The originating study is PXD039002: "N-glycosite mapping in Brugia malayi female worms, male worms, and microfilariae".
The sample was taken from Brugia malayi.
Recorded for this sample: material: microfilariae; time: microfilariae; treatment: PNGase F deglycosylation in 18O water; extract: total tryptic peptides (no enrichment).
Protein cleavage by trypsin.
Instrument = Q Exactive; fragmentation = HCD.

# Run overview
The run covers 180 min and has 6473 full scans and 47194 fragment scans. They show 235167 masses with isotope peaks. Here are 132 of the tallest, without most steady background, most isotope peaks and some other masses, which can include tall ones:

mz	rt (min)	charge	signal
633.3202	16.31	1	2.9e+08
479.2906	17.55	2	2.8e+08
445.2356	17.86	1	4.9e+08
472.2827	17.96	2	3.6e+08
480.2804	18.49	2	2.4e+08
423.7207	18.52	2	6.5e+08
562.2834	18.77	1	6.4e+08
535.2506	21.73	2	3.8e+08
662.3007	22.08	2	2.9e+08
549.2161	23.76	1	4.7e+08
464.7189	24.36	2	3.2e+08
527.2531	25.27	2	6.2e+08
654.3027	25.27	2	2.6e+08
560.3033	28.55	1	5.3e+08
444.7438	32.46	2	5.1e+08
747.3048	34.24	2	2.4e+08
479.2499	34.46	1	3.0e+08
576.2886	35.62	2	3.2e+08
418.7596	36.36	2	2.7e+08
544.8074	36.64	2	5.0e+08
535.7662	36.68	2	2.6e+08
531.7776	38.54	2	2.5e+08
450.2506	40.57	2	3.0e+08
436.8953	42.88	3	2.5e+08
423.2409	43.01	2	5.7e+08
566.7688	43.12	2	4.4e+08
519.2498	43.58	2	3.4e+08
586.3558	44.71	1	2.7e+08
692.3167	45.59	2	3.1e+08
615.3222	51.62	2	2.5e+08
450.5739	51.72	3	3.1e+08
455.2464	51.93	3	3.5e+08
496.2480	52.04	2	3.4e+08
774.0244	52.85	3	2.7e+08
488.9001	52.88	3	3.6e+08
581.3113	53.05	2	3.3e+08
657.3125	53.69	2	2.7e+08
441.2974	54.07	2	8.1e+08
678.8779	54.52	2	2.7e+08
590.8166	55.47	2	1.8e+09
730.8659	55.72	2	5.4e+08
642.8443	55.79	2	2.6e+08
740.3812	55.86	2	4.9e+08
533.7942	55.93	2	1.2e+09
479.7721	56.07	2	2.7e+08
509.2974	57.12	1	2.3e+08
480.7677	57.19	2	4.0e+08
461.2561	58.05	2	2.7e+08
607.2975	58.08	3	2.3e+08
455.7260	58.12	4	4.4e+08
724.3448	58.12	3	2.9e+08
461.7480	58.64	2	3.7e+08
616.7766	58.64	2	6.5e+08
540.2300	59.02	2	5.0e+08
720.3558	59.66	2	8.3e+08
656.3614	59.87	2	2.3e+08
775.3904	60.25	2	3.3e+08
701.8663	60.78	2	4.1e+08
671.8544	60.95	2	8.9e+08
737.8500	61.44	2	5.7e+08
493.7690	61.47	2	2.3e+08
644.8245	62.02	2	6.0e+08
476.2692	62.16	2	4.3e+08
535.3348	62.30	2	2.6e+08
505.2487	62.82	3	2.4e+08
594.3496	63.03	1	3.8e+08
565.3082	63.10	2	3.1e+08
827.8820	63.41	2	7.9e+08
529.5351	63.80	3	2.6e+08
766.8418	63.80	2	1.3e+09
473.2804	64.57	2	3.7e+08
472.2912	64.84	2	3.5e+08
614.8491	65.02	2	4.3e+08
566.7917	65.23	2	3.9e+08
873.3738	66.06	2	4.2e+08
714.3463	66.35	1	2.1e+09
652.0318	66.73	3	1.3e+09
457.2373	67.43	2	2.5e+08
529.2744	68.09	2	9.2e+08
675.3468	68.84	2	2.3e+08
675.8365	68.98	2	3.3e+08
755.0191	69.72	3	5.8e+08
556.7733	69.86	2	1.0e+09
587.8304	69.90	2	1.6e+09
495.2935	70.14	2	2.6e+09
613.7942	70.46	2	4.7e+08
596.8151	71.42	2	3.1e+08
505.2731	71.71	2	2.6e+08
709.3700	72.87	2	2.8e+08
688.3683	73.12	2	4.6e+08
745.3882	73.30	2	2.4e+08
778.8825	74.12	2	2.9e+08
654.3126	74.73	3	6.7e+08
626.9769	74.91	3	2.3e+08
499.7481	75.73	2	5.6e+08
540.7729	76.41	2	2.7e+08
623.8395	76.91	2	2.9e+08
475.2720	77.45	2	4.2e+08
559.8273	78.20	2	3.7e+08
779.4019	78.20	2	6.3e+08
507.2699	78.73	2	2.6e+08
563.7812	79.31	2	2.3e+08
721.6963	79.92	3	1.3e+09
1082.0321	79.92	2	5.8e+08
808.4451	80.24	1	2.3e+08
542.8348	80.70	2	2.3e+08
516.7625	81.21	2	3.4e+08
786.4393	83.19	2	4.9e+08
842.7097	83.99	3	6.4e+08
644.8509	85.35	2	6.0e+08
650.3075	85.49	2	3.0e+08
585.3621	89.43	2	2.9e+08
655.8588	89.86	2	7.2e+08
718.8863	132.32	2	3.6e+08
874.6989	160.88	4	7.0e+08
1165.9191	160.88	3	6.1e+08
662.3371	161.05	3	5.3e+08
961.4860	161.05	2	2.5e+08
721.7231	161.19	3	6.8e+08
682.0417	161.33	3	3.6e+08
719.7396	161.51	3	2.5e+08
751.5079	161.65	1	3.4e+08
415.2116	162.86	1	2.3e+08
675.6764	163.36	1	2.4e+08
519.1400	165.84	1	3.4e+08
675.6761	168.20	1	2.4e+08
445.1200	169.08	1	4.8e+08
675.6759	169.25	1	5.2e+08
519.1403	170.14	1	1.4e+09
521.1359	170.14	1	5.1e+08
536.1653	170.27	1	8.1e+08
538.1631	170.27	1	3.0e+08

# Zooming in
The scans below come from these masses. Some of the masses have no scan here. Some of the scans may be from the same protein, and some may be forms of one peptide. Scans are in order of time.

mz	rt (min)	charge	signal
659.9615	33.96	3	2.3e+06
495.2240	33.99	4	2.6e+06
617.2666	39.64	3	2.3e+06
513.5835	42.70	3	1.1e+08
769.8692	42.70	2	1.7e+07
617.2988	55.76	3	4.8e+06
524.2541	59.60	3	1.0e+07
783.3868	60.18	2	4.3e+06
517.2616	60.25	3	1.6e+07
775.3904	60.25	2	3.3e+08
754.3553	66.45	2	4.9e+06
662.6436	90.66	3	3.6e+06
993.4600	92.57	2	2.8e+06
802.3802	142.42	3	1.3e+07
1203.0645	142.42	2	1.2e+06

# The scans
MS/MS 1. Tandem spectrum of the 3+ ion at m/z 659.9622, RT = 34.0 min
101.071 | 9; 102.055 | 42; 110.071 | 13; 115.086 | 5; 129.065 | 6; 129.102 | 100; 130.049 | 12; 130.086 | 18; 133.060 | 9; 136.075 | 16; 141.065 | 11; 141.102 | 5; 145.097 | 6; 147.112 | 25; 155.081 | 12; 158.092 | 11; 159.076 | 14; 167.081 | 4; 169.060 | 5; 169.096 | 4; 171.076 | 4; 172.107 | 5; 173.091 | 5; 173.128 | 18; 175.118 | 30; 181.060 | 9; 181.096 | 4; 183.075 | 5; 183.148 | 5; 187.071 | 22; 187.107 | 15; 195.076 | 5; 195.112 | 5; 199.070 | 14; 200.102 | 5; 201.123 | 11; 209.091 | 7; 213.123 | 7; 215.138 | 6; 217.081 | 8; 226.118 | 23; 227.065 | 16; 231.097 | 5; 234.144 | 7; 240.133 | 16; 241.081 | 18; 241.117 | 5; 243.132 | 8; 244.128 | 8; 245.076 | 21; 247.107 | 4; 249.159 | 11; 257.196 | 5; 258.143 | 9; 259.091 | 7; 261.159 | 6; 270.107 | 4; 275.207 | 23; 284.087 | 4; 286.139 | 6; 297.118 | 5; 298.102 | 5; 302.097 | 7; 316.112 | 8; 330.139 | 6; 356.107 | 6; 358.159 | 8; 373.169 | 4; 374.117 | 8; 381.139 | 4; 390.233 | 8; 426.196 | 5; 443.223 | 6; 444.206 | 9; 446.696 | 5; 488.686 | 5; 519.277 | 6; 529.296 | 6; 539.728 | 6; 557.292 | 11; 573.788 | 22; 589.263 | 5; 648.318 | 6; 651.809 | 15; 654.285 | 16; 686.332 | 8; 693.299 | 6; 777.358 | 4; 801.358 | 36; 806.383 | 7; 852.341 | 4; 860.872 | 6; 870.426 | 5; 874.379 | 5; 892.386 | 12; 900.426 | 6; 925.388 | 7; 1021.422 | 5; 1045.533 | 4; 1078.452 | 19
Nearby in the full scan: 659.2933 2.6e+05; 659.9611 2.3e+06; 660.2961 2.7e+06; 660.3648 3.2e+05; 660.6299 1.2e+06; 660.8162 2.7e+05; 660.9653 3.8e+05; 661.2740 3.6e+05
Fragment assignments: 147.11 is y1 +K; 275.21 is y2 +K; 390.23 is y3 +D; 519.28 is y4 +E; 648.32 is y5 +E; 777.36 is y6 +E; 892.39 is y7 +D; 446.70 is y7(2+); 1021.42 is y8 +E; 1078.45 is y9 +G; 539.73 is y9(2+); 589.26 is y10(2+) +V; 860.87 is y15(2+); 925.39 is y16(2+) +E; 258.14 is b2 +KE; 444.21 is b4 +GE; 557.29 is b5 +I; 686.33 is b6 +E; 801.36 is b7 +D; 900.43 is b8 +V; 852.34 is b15(2+); 129.10 is y1-H2O; 130.09 is y1-NH3; 257.20 is y2-H2O; 187.11 is y3-NH3(2+); 874.38 is y7-H2O; 240.13 is b2-H2O; 241.12 is b2-NH3; 426.20 is b4-H2O; 529.30 is a5; 654.29 is parent-NH3(3+); 284.09 is int GED-H2O; 286.14 is int VGE; 298.10 is int EGE-H2O; 302.10 is int GED; 316.11 is int EGE; 356.11 is int EDE-H2O; 358.16 is int IED; 373.17 is int EDK; 374.12 is int EDE; 102.06 is imm. E
Likeliest peptide: KEGEIEDVGEDEEEDKK
Chance of being right: 99%

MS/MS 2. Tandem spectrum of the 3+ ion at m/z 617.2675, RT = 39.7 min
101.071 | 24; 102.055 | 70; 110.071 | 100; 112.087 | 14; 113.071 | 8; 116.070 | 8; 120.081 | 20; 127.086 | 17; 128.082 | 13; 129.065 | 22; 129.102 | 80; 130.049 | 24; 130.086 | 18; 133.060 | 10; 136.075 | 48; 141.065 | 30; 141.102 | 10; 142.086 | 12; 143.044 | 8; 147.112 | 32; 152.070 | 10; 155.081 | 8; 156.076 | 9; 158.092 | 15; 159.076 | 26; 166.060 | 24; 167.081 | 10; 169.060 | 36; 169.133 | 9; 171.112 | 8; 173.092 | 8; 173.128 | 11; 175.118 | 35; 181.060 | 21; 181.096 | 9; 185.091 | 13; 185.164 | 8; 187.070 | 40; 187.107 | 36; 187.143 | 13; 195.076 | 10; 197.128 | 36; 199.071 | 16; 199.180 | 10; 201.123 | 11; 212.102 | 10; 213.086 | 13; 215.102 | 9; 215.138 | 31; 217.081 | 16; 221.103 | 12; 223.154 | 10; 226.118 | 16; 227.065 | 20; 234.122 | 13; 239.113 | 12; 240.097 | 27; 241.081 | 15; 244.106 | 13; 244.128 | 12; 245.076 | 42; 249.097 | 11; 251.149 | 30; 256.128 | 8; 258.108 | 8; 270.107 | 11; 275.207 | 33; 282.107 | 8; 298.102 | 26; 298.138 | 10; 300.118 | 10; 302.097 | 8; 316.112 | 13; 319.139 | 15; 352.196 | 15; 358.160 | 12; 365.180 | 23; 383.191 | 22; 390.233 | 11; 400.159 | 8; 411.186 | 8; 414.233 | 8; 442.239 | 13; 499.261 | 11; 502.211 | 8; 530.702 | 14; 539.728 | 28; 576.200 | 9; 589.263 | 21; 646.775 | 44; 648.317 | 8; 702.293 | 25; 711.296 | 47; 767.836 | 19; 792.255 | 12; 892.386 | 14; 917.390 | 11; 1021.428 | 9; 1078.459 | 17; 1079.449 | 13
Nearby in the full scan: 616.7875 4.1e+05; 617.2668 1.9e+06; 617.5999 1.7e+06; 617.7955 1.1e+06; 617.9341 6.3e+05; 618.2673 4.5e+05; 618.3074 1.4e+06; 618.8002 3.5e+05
Against scan 1, this peptide measures about 128.08 Da lighter. Shared peaks include scan 1's y1, y2, y3, y5, y7, y8, y9(2+) and y10(2+).
Fragment assignments: 147.11 is y1 +K; 275.21 is y2 +K; 390.23 is y3 +D; 648.32 is y5 +EE; 892.39 is y7 +DE; 1021.43 is y8 +E; 539.73 is y9(2+) +G; 589.26 is y10(2+) +V; 646.78 is y11(2+) +D; 711.30 is y12(2+) +E; 767.84 is y13(2+) +I; 187.07 is b2 +EG; 316.11 is b3 +E; 129.10 is y1-H2O; 130.09 is y1-NH3; 187.11 is y3-NH3(2+); 502.21 is y8-H2O(2+); 702.29 is y12-H2O(2+); 169.06 is b2-H2O; 298.10 is b3-H2O; 411.19 is b4-H2O; 102.06 is a1; 159.08 is a2; 302.10 is int GED; 358.16 is int IED
Likeliest peptide: EGEIEDVGEDEEEDKK
Chance of being right: 99%

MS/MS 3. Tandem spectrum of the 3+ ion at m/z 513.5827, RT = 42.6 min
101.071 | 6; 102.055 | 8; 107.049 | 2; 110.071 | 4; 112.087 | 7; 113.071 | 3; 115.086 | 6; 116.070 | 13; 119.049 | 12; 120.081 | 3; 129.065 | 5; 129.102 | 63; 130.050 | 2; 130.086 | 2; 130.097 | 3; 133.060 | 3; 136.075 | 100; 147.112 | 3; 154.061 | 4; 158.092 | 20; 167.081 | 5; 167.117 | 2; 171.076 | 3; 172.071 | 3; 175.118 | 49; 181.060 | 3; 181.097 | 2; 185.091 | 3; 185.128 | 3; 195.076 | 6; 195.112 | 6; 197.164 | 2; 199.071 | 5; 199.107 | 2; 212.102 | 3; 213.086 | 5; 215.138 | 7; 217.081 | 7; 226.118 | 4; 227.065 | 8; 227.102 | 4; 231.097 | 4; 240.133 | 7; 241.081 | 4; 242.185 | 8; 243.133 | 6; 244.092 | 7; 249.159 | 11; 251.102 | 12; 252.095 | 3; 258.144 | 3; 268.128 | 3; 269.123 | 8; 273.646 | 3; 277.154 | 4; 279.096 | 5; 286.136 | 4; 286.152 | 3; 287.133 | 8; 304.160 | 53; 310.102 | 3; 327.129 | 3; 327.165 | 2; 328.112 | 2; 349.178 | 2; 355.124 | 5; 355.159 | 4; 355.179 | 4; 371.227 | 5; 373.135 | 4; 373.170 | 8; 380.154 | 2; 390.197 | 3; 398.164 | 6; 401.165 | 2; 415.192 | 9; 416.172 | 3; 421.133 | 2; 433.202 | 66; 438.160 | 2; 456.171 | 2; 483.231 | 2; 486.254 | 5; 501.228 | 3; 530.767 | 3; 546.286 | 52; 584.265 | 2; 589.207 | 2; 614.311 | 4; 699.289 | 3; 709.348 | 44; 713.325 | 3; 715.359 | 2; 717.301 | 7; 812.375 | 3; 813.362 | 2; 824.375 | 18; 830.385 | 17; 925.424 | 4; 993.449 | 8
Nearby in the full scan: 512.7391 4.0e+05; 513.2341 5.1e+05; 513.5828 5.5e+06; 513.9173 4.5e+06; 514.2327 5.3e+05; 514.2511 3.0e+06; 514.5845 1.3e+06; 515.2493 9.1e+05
Fragment assignments: 175.12 is y1 +R; 304.16 is y2 +E; 433.20 is y3 +E; 546.29 is y4 +L; 273.65 is y4(2+); 709.35 is y5 +Y; 355.18 is y5(2+); 824.38 is y6 +D; 925.42 is y7 +T; 713.33 is y11(2+); 242.19 is b2 +IK; 371.23 is b3 +E; 486.25 is b4 +D; 614.31 is b5 +Q; 715.36 is b6 +T; 830.39 is b7 +D; 993.45 is b8 +Y; 158.09 is y1-NH3; 286.15 is y2-H2O; 287.13 is y2-NH3; 415.19 is y3-H2O; 416.17 is y3-NH3; 349.18 is b6-H2O(2+); 812.38 is b7-H2O; 813.36 is b7-NH3; 199.07 is int TD-H2O; 215.14 is int LE-CO; 217.08 is int TD; 240.13 is int KE-H2O; 243.13 is int LE; 244.09 is int DQ; 249.16 is int YL-CO; 251.10 is int DY-CO; 258.14 is int KE; 277.15 is int YL; 279.10 is int DY; 355.12 is int EDQ-H2O; 355.16 is int KED-H2O; 373.14 is int EDQ; 373.17 is int KED; 501.23 is int KEDQ; 101.07 is imm. Q; 102.06 is imm. E; 112.09 is imm. R-NH3; 136.08 is imm. Y
Likeliest peptide: IKEDQTDYLEER
Chance of being right: 99%

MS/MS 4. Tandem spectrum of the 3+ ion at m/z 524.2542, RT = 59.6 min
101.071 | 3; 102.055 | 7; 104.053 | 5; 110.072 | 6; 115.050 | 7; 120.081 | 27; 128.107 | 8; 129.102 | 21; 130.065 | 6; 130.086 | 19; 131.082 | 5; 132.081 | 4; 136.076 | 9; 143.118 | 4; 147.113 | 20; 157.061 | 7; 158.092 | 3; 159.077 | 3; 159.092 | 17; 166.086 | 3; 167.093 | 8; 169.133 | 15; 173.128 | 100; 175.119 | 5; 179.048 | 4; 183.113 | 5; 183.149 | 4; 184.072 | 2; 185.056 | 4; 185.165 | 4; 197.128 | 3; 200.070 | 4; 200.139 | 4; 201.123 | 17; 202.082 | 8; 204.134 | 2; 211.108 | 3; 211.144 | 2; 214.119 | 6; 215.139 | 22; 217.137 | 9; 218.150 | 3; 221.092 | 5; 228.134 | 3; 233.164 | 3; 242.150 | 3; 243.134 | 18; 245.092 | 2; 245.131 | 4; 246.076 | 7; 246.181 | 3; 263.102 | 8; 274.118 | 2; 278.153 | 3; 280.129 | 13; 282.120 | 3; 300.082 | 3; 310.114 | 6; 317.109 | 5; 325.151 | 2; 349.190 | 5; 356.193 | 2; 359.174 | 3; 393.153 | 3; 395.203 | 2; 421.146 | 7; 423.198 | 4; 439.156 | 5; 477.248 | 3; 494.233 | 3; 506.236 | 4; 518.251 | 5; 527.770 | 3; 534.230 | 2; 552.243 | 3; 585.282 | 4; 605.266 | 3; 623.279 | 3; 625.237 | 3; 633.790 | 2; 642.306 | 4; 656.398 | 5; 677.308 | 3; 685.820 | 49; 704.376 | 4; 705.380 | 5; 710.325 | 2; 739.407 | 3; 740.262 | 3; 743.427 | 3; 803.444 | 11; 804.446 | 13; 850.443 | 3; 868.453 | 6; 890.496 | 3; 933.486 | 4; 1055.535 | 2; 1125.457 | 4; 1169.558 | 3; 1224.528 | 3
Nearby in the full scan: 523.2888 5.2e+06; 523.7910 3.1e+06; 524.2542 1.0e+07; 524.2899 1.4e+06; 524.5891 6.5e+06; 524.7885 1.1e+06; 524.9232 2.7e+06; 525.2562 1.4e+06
Fragment assignments: 147.11 is y1 +K; 246.18 is y2 +V; 739.41 is y6; 868.45 is y7 +E; 527.77 is y8(2+) +W; 1169.56 is y9 +D; 585.28 is y9(2+); 642.31 is y10(2+) +N; 685.82 is y11(2+) +S; 201.12 is b2 +SL; 129.10 is y1-H2O; 130.09 is y1-NH3; 850.44 is y7-H2O; 633.79 is y10-NH3(2+); 677.31 is y11-NH3(2+); 183.11 is b2-H2O; 173.13 is a2; 518.25 is parent-H2O(3+); 317.11 is int SND; 421.15 is int EDH(cam)-H2O; 423.20 is int DH(cam)L; 439.16 is int EDH(cam); 494.23 is int DH(cam)LA; 552.24 is int EDH(cam)L; 625.24 is int WEDH(cam); 102.06 is imm. E; 110.07 is imm. H; 159.09 is imm. W
Likeliest peptide: SLSNDWEDH(cam)LAVK
Chance of being right: 70%

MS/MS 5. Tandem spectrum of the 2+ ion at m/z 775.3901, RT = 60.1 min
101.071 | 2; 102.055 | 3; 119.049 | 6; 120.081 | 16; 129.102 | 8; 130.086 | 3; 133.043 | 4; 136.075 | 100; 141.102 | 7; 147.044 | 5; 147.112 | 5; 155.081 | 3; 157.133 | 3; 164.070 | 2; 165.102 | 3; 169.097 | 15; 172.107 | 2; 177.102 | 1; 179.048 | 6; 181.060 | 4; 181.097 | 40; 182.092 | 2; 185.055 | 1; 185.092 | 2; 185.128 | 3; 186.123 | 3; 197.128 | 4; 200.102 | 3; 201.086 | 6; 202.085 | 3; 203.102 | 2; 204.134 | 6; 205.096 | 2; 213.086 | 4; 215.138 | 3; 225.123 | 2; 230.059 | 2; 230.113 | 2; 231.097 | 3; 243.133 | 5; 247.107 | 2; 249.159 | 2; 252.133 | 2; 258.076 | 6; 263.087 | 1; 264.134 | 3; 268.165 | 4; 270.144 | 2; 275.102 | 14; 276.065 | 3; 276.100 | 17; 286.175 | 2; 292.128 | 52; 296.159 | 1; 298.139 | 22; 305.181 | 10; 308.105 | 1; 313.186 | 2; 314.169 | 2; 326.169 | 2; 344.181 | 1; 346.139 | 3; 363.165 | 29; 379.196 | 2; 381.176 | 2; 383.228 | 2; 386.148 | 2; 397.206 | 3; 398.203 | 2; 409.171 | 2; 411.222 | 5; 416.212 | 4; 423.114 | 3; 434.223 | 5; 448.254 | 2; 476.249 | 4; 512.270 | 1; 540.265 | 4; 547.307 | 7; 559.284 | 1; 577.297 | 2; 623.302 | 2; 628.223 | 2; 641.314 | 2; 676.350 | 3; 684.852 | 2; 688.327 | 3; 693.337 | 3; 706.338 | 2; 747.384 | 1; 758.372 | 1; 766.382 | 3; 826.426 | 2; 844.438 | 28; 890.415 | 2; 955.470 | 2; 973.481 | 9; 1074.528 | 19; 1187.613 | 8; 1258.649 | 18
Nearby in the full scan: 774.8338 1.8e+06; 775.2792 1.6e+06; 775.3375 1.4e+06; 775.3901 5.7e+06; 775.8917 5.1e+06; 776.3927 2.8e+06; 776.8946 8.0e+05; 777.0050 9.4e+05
Fragment assignments: 147.11 is y1 +K; 204.13 is y2 +G; 305.18 is y3 +T; 434.22 is y4 +E; 547.31 is y5 +L; 676.35 is y6 +E; 747.38 is y7 +A; 844.44 is y8 +P; 973.48 is y9 +E; 1074.53 is y10 +T; 1187.61 is y11 +L; 1258.65 is y12 +A; 292.13 is b2 +YQ; 363.17 is b3 +A; 476.25 is b4 +L; 577.30 is b5 +T; 706.34 is b6 +E; 129.10 is y1-H2O; 130.09 is y1-NH3; 186.12 is y2-H2O; 416.21 is y4-H2O; 826.43 is y8-H2O; 955.47 is y9-H2O; 684.85 is y13-H2O(2+); 275.10 is b2-NH3; 346.14 is b3-NH3; 559.28 is b5-H2O; 688.33 is b6-H2O; 264.13 is a2; 448.25 is a4; 766.38 is parent-H2O(2+); 141.10 is int PA-CO; 157.13 is int AL-CO; 169.10 is int PA; 172.11 is int QA-CO; 185.13 is int AL; 197.13 is int LT-H2O; 200.10 is int QA; 201.09 is int AE; 203.10 is int TE-CO; 213.09 is int TE-H2O; 215.14 is int LT; 225.12 is int EL-H2O; 231.10 is int TE; 243.13 is int EL; 268.17 is int ALT-H2O; 286.18 is int ALT; 296.16 is int AEL-H2O; 298.14 is int EPA; 313.19 is int QAL; 314.17 is int AEL; 326.17 is int LTE-H2O; 344.18 is int LTE; 411.22 is int PAEL; 540.27 is int PAELE; 641.31 is int PAELET; 101.07 is imm. Q; 102.06 is imm. E; 136.08 is imm. Y
Likeliest peptide: YQALTEPAELETGK
Chance of being right: 99%

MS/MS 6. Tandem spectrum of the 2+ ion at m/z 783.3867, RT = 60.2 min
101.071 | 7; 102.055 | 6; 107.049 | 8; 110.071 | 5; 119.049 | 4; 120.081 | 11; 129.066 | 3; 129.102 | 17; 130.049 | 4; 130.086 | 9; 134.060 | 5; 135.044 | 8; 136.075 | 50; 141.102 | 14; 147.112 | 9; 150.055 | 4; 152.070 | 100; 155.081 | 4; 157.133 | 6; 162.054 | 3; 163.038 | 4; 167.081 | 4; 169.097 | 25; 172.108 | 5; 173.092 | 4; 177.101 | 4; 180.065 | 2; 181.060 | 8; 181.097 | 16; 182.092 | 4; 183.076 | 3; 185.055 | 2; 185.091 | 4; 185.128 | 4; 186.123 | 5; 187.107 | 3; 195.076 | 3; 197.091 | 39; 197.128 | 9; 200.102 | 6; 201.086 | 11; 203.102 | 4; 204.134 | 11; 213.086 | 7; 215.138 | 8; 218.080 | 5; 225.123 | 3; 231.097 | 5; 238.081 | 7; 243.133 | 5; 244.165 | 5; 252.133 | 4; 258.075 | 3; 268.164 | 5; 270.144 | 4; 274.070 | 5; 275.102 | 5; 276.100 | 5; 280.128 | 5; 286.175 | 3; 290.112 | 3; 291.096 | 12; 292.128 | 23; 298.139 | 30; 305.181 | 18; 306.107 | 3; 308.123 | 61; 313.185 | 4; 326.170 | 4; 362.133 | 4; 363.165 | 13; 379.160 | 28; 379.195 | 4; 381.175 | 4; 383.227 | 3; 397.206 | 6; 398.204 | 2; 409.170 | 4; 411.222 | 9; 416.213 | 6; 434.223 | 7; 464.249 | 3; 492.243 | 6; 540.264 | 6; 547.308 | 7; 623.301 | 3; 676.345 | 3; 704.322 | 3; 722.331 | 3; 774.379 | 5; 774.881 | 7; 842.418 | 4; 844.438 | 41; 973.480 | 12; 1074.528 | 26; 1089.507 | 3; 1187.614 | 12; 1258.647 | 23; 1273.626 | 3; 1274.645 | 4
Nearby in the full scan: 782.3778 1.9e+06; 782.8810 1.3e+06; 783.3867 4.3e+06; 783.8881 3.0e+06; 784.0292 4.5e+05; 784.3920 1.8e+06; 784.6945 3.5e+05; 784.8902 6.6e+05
Fragment assignments: no ion series assigned
Likeliest peptide: no confident match

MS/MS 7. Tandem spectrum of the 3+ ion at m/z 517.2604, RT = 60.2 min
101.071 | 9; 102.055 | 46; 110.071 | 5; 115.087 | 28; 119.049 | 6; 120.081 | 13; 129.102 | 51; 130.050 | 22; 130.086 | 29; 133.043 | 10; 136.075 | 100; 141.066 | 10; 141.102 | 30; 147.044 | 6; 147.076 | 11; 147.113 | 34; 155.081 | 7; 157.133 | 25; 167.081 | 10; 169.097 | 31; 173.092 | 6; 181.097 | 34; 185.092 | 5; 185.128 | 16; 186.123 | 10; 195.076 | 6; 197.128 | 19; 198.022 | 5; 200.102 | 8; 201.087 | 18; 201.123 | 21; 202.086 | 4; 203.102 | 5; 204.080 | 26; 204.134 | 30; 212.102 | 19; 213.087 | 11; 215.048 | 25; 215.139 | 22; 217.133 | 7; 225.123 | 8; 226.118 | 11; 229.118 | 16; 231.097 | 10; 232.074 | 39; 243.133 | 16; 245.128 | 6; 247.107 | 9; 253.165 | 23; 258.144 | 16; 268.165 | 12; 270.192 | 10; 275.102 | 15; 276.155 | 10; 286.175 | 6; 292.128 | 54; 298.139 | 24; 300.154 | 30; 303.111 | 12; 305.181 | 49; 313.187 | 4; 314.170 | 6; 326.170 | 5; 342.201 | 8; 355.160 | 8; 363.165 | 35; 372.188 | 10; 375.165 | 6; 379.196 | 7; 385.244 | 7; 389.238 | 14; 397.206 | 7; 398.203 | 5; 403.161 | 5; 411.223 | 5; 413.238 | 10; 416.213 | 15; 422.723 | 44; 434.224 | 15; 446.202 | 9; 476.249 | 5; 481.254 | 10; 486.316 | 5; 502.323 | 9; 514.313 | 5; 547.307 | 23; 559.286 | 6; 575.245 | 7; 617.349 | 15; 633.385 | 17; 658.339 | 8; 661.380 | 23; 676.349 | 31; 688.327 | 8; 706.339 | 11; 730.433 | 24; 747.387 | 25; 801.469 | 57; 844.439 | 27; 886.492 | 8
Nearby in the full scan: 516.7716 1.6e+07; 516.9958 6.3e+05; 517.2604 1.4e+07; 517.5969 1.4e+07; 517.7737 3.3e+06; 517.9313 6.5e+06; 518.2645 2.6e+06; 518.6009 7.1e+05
Same neutral mass as scan 5, at another charge and at about the same time. Shared peaks include that scan's y1, y2, y3, y4, y5, y6, y7 and y8.
Fragment assignments: 147.11 is y1 +K; 204.13 is y2 +G; 305.18 is y3 +T; 434.22 is y4 +E; 547.31 is y5 +L; 676.35 is y6 +E; 747.39 is y7 +A; 844.44 is y8 +P; 422.72 is y8(2+); 292.13 is b2 +YQ; 363.17 is b3 +A; 476.25 is b4 +L; 706.34 is b6 +TE; 129.10 is y1-H2O; 130.09 is y1-NH3; 186.12 is y2-H2O; 416.21 is y4-H2O; 658.34 is y6-H2O; 275.10 is b2-NH3; 559.29 is b5-H2O; 688.33 is b6-H2O; 268.17 is int ALT-H2O; 286.18 is int ALT; 298.14 is int EPA; 313.19 is int QAL; 314.17 is int AEL; 411.22 is int PAEL; 101.07 is imm. Q; 102.06 is imm. E; 136.08 is imm. Y
Likeliest peptide: YQALTEPAELETGK
Chance of being right: 90%
Likely co-fragmented peptide: IRPFFPQQ, charge 2, m/z 516.78; its peaks: 147.08 is y1; 270.19 is b2; 372.19 is y3; 514.31 is b4; 661.38 is b5; 886.49 is b7

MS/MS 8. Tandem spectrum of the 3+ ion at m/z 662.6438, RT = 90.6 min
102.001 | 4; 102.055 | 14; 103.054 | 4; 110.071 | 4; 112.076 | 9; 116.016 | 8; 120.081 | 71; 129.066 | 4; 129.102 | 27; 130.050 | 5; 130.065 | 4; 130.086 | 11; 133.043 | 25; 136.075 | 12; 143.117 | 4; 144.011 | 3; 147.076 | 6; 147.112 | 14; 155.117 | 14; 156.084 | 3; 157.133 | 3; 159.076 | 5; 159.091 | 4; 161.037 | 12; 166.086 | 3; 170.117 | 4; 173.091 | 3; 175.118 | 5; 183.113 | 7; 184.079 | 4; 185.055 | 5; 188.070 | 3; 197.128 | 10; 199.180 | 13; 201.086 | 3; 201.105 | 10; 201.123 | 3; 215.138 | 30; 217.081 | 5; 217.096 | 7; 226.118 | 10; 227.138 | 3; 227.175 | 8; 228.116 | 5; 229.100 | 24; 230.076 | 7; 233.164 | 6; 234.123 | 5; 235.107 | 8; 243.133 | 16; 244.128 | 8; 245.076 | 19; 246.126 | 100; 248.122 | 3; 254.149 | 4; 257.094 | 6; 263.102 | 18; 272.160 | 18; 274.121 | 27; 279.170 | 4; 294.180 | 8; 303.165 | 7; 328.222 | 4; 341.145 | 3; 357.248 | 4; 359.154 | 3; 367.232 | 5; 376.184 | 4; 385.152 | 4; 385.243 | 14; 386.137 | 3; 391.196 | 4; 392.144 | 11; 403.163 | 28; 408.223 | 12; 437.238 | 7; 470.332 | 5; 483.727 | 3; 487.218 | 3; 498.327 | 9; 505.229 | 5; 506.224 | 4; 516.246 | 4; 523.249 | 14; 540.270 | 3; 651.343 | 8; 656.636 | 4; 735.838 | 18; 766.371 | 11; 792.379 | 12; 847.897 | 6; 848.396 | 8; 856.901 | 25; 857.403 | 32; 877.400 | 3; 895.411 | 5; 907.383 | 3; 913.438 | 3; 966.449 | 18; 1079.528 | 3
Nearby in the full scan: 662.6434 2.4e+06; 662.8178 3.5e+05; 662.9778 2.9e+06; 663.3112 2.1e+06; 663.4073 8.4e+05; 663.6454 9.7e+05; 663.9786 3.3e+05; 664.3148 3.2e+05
Fragment assignments: 147.11 is y1 +K; 294.18 is y2 +F; 408.22 is y3 +N; 523.25 is y4 +D; 651.34 is y5 +K; 766.37 is y6 +D; 895.41 is y7 +E; 966.45 is y8 +A; 483.73 is y8(2+); 1079.53 is y9 +I; 540.27 is y9(2+); 735.84 is y12(2+) +FDE; 792.38 is y13(2+) +L; 856.90 is y14(2+) +E; 913.44 is y15(2+) +L; 274.12 is b2 +C(cam)L; 403.16 is b3 +E; 516.25 is b4 +L; 907.38 is b7 +FDE; 129.10 is y1-H2O; 130.09 is y1-NH3; 391.20 is y3-NH3; 506.22 is y4-NH3; 877.40 is y7-H2O; 847.90 is y14-H2O(2+); 848.40 is y14-NH3(2+); 385.15 is b3-H2O; 133.04 is a1; 246.13 is a2; 656.64 is parent-H2O(3+); 173.09 is int AE-CO; 201.09 is int AE; 215.14 is int LE-CO; 217.08 is int DE-CO; 230.08 is int DN; 235.11 is int FD-CO; 243.13 is int LE; 244.13 is int DK; 245.08 is int DE; 263.10 is int FD; 359.15 is int DKD; 376.18 is int LFD; 392.14 is int FDE; 505.23 is int ELFD; 102.06 is imm. E; 120.08 is imm. F; 857.40 is y14(2+) iso1
Likeliest peptide: C(cam)LELFDEIAEDKDNFK
Chance of being right: 99%

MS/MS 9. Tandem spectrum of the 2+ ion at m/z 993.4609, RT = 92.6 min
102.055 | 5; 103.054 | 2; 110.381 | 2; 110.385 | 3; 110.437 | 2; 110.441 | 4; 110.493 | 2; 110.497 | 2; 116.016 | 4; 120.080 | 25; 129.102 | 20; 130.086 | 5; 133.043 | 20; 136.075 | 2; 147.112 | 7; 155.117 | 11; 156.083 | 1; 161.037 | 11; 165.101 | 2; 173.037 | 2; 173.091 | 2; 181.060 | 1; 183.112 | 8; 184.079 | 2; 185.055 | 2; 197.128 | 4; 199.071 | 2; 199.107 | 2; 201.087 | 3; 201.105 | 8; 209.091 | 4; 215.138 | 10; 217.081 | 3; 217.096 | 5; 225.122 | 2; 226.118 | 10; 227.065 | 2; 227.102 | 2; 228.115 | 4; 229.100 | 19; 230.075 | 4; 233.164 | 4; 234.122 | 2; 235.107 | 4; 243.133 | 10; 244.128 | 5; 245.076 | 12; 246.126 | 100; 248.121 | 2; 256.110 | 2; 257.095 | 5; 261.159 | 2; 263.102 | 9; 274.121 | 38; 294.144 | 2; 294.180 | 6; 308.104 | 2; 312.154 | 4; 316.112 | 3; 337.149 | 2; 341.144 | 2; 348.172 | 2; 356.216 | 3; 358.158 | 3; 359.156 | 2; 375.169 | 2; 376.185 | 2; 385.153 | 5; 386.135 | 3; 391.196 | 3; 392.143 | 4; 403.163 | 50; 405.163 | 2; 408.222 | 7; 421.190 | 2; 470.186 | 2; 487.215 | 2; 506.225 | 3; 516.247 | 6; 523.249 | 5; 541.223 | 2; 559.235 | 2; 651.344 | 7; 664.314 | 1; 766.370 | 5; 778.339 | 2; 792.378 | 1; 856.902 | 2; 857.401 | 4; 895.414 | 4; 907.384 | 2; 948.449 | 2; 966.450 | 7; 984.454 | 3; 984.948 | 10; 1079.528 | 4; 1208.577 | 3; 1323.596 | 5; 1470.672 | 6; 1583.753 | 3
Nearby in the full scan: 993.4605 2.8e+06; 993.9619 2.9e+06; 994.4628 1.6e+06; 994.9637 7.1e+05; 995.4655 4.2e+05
Same neutral mass as scan 8, at another charge, but 2 min later. Recurring here: that scan's y4, y5, y6, y7, y8, y9, y13(2+) and y14(2+).
Fragment assignments: 147.11 is y1 +K; 294.18 is y2 +F; 408.22 is y3 +N; 523.25 is y4 +D; 651.34 is y5 +K; 766.37 is y6 +D; 895.41 is y7 +E; 966.45 is y8 +A; 1079.53 is y9 +I; 1208.58 is y10 +E; 1323.60 is y11 +D; 1470.67 is y12 +F; 1583.75 is y13 +L; 792.38 is y13(2+); 856.90 is y14(2+) +E; 274.12 is b2 +C(cam)L; 403.16 is b3 +E; 516.25 is b4 +L; 778.34 is b6 +FD; 907.38 is b7 +E; 129.10 is y1-H2O; 130.09 is y1-NH3; 391.20 is y3-NH3; 506.23 is y4-NH3; 256.11 is b2-H2O; 385.15 is b3-H2O; 133.04 is a1; 246.13 is a2; 375.17 is a3; 984.45 is parent-H2O(2+); 984.95 is parent-NH3(2+); 173.09 is int AE-CO; 201.09 is int AE; 215.14 is int LE-CO; 217.08 is int DE-CO; 225.12 is int LE-H2O; 227.07 is int DE-H2O; 230.08 is int DN; 233.16 is int LF-CO; 235.11 is int FD-CO; 243.13 is int LE; 244.13 is int DK; 245.08 is int DE; 261.16 is int LF; 263.10 is int FD; 316.11 is int AED; 356.22 is int LEL; 358.16 is int DEI; 359.16 is int DKD; 376.19 is int LFD; 392.14 is int FDE; 102.06 is imm. E; 120.08 is imm. F
Likeliest peptide: C(cam)LELFDEIAEDKDNFK
Chance of being right: 99%

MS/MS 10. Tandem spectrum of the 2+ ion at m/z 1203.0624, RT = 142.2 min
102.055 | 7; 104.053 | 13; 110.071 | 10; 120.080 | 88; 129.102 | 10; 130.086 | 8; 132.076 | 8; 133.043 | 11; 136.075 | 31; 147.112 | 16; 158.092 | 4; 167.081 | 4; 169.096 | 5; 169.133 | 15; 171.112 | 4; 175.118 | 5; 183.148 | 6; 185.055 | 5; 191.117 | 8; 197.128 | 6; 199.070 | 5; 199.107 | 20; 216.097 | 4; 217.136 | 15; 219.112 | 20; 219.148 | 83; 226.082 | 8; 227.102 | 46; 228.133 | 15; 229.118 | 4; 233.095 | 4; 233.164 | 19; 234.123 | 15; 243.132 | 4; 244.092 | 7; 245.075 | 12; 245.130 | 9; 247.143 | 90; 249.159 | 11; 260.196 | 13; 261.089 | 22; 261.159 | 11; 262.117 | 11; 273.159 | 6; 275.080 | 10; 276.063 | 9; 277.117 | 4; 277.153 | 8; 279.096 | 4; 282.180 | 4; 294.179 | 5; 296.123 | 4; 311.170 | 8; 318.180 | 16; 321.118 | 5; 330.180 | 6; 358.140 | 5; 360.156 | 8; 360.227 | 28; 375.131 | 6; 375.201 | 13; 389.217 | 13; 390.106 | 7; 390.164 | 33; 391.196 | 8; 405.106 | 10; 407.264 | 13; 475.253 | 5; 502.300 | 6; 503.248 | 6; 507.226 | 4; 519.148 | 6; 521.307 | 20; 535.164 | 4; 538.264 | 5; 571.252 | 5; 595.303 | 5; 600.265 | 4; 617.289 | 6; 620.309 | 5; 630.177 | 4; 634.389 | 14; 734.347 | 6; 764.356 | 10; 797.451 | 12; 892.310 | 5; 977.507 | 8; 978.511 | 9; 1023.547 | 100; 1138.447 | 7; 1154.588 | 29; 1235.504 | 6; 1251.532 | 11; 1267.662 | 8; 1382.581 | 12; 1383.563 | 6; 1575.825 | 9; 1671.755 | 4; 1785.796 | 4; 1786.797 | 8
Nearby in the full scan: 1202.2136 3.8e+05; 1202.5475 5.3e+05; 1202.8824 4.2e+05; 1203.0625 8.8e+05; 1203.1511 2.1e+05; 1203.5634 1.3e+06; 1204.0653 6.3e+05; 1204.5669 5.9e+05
Fragment assignments: 147.11 is y1 +K; 260.20 is y2 +I; 407.26 is y3 +F; 521.31 is y4 +N; 634.39 is y5 +L; 797.45 is y6 +Y; 1023.55 is y8 +PE; 1154.59 is y9 +M; 1267.66 is y10 +L; 1671.76 is y13 +C(cam)DE; 1785.80 is y14 +N; 247.14 is b2 +VF; 360.23 is b3 +I; 620.31 is b5 +ME; 734.35 is b6 +N; 1138.45 is b9 +C(cam)DE; 1251.53 is b10 +L; 1382.58 is b11 +M; 129.10 is y1-H2O; 130.09 is y1-NH3; 219.15 is a2; 199.11 is int PE-CO; 216.10 is int EN-CO; 217.14 is int IM-CO; 226.08 is int EN-H2O; 227.10 is int PE; 228.13 is int LN; 233.10 is int ME-CO; 233.16 is int FI-CO; 234.12 is int NF-CO; 243.13 is int EL; 244.09 is int EN; 245.08 is int DE; 245.13 is int IM; 249.16 is int YL-CO; 261.09 is int ME; 261.16 is int FI; 262.12 is int NF; 275.08 is int NC(cam); 276.06 is int C(cam)D; 277.15 is int YL; 358.14 is int MPE; 375.13 is int MEN; 375.20 is int LNF; 390.11 is int NC(cam)D; 390.16 is int PEY; 391.20 is int YLN; 405.11 is int C(cam)DE; 503.25 is int PEYL; 519.15 is int ENC(cam)D; 535.16 is int MENC(cam); 538.26 is int YLNF; 617.29 is int PEYLN; 764.36 is int PEYLNF; 102.06 is imm. E; 104.05 is imm. M; 120.08 is imm. F; 133.04 is imm. C(cam); 136.08 is imm. Y; 1786.80 is y14 iso1
Likeliest peptide: VFIMENC(cam)DELMPEYLNFIK
Chance of being right: 99%

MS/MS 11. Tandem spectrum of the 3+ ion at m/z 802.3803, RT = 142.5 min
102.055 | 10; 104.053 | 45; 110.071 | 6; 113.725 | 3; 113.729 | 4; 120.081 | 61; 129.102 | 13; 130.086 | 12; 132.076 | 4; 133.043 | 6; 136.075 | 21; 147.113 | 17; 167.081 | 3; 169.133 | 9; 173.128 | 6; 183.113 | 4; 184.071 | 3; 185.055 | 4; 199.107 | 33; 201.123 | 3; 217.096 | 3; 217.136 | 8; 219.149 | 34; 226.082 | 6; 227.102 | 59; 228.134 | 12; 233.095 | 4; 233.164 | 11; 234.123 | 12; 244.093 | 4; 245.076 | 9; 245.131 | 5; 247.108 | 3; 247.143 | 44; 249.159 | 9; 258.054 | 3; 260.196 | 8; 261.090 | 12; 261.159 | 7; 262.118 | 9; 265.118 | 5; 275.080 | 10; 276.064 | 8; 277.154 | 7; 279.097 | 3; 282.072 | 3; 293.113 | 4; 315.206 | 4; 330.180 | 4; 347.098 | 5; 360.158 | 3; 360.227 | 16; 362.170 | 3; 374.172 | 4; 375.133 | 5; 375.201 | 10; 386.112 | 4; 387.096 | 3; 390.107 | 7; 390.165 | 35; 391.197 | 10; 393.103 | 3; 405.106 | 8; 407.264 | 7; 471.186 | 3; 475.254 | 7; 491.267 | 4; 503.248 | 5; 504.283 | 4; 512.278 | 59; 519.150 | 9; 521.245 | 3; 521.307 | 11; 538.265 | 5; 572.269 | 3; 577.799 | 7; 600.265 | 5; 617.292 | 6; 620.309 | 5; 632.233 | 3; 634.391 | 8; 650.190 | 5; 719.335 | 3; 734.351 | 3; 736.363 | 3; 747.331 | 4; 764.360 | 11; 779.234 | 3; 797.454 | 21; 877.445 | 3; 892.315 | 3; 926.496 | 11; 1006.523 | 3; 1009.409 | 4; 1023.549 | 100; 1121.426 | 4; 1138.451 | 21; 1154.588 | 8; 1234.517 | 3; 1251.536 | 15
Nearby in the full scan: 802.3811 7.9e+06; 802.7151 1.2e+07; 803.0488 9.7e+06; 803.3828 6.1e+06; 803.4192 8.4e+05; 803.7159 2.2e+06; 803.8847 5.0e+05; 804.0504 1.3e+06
Same neutral mass as scan 10, at another charge and at about the same time. Recurring here: that scan's y1, y2, y3, y4, y5, y6, y8 and y9.
Fragment assignments: 147.11 is y1 +K; 260.20 is y2 +I; 407.26 is y3 +F; 521.31 is y4 +N; 261.16 is y4(2+); 634.39 is y5 +L; 797.45 is y6 +Y; 926.50 is y7 +E; 1023.55 is y8 +P; 512.28 is y8(2+); 1154.59 is y9 +M; 577.80 is y9(2+); 247.14 is b2 +VF; 360.23 is b3 +I; 491.27 is b4 +M; 620.31 is b5 +E; 734.35 is b6 +N; 1009.41 is b8 +C(cam)D; 1138.45 is b9 +E; 1251.54 is b10 +L; 129.10 is y1-H2O; 130.09 is y1-NH3; 504.28 is y4-NH3; 1006.52 is y8-NH3; 1121.43 is b9-NH3; 1234.52 is b10-NH3; 219.15 is a2; 199.11 is int PE-CO; 217.14 is int IM-CO; 226.08 is int EN-H2O; 227.10 is int PE; 228.13 is int LN; 233.10 is int ME-CO; 234.12 is int NF-CO; 244.09 is int EN; 245.08 is int DE; 245.13 is int IM; 249.16 is int YL-CO; 261.09 is int ME; 262.12 is int NF; 265.12 is int EY-CO; 275.08 is int NC(cam); 276.06 is int C(cam)D; 277.15 is int YL; 293.11 is int EY; 374.17 is int IME; 375.13 is int MEN; 375.20 is int LNF; 387.10 is int C(cam)DE-H2O; 390.11 is int NC(cam)D; 390.17 is int PEY; 391.20 is int YLN; 405.11 is int C(cam)DE; 503.25 is int PEYL; 519.15 is int ENC(cam)D; 521.25 is int FIME; 538.27 is int YLNF; 617.29 is int PEYLN; 764.36 is int PEYLNF; 102.06 is imm. E; 104.05 is imm. M; 120.08 is imm. F; 133.04 is imm. C(cam); 136.08 is imm. Y
Likeliest peptide: VFIMENC(cam)DELMPEYLNFIK
Chance of being right: 99%

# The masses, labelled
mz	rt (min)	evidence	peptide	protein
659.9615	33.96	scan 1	KEGEIEDVGEDEEEDKK	bma-hsp-90
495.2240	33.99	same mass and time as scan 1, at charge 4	KEGEIEDVGEDEEEDKK	bma-hsp-90
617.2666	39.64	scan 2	EGEIEDVGEDEEEDKK	bma-hsp-90
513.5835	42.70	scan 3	IKEDQTDYLEER	bma-hsp-90
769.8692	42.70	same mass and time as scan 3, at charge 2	IKEDQTDYLEER	bma-hsp-90
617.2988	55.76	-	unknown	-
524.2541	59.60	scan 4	SLSNDWEDH(cam)LAVK (uncertain)	bma-hsp-90, if the peptide is right
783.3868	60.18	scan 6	unknown	-
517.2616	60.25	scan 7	YQALTEPAELETGK	bma-hsp-90
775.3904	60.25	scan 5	YQALTEPAELETGK	bma-hsp-90
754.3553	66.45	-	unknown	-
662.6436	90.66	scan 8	C(cam)LELFDEIAEDKDNFK	bma-hsp-90
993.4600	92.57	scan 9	C(cam)LELFDEIAEDKDNFK	bma-hsp-90
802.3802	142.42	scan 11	VFIMENC(cam)DELMPEYLNFIK	bma-hsp-90
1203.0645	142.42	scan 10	VFIMENC(cam)DELMPEYLNFIK	bma-hsp-90

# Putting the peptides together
- Scans 1, 2, 3, 5, 7, 8, 9, 10 and 11: 6 peptides of Heat shock protein 90 (bma-hsp-90, A0A0H5S7Y7). These scans cover residues 51-64, 180-191, 237-253, 350-368 and 402-417 of its 717 residues. Scan 4 may belong here too.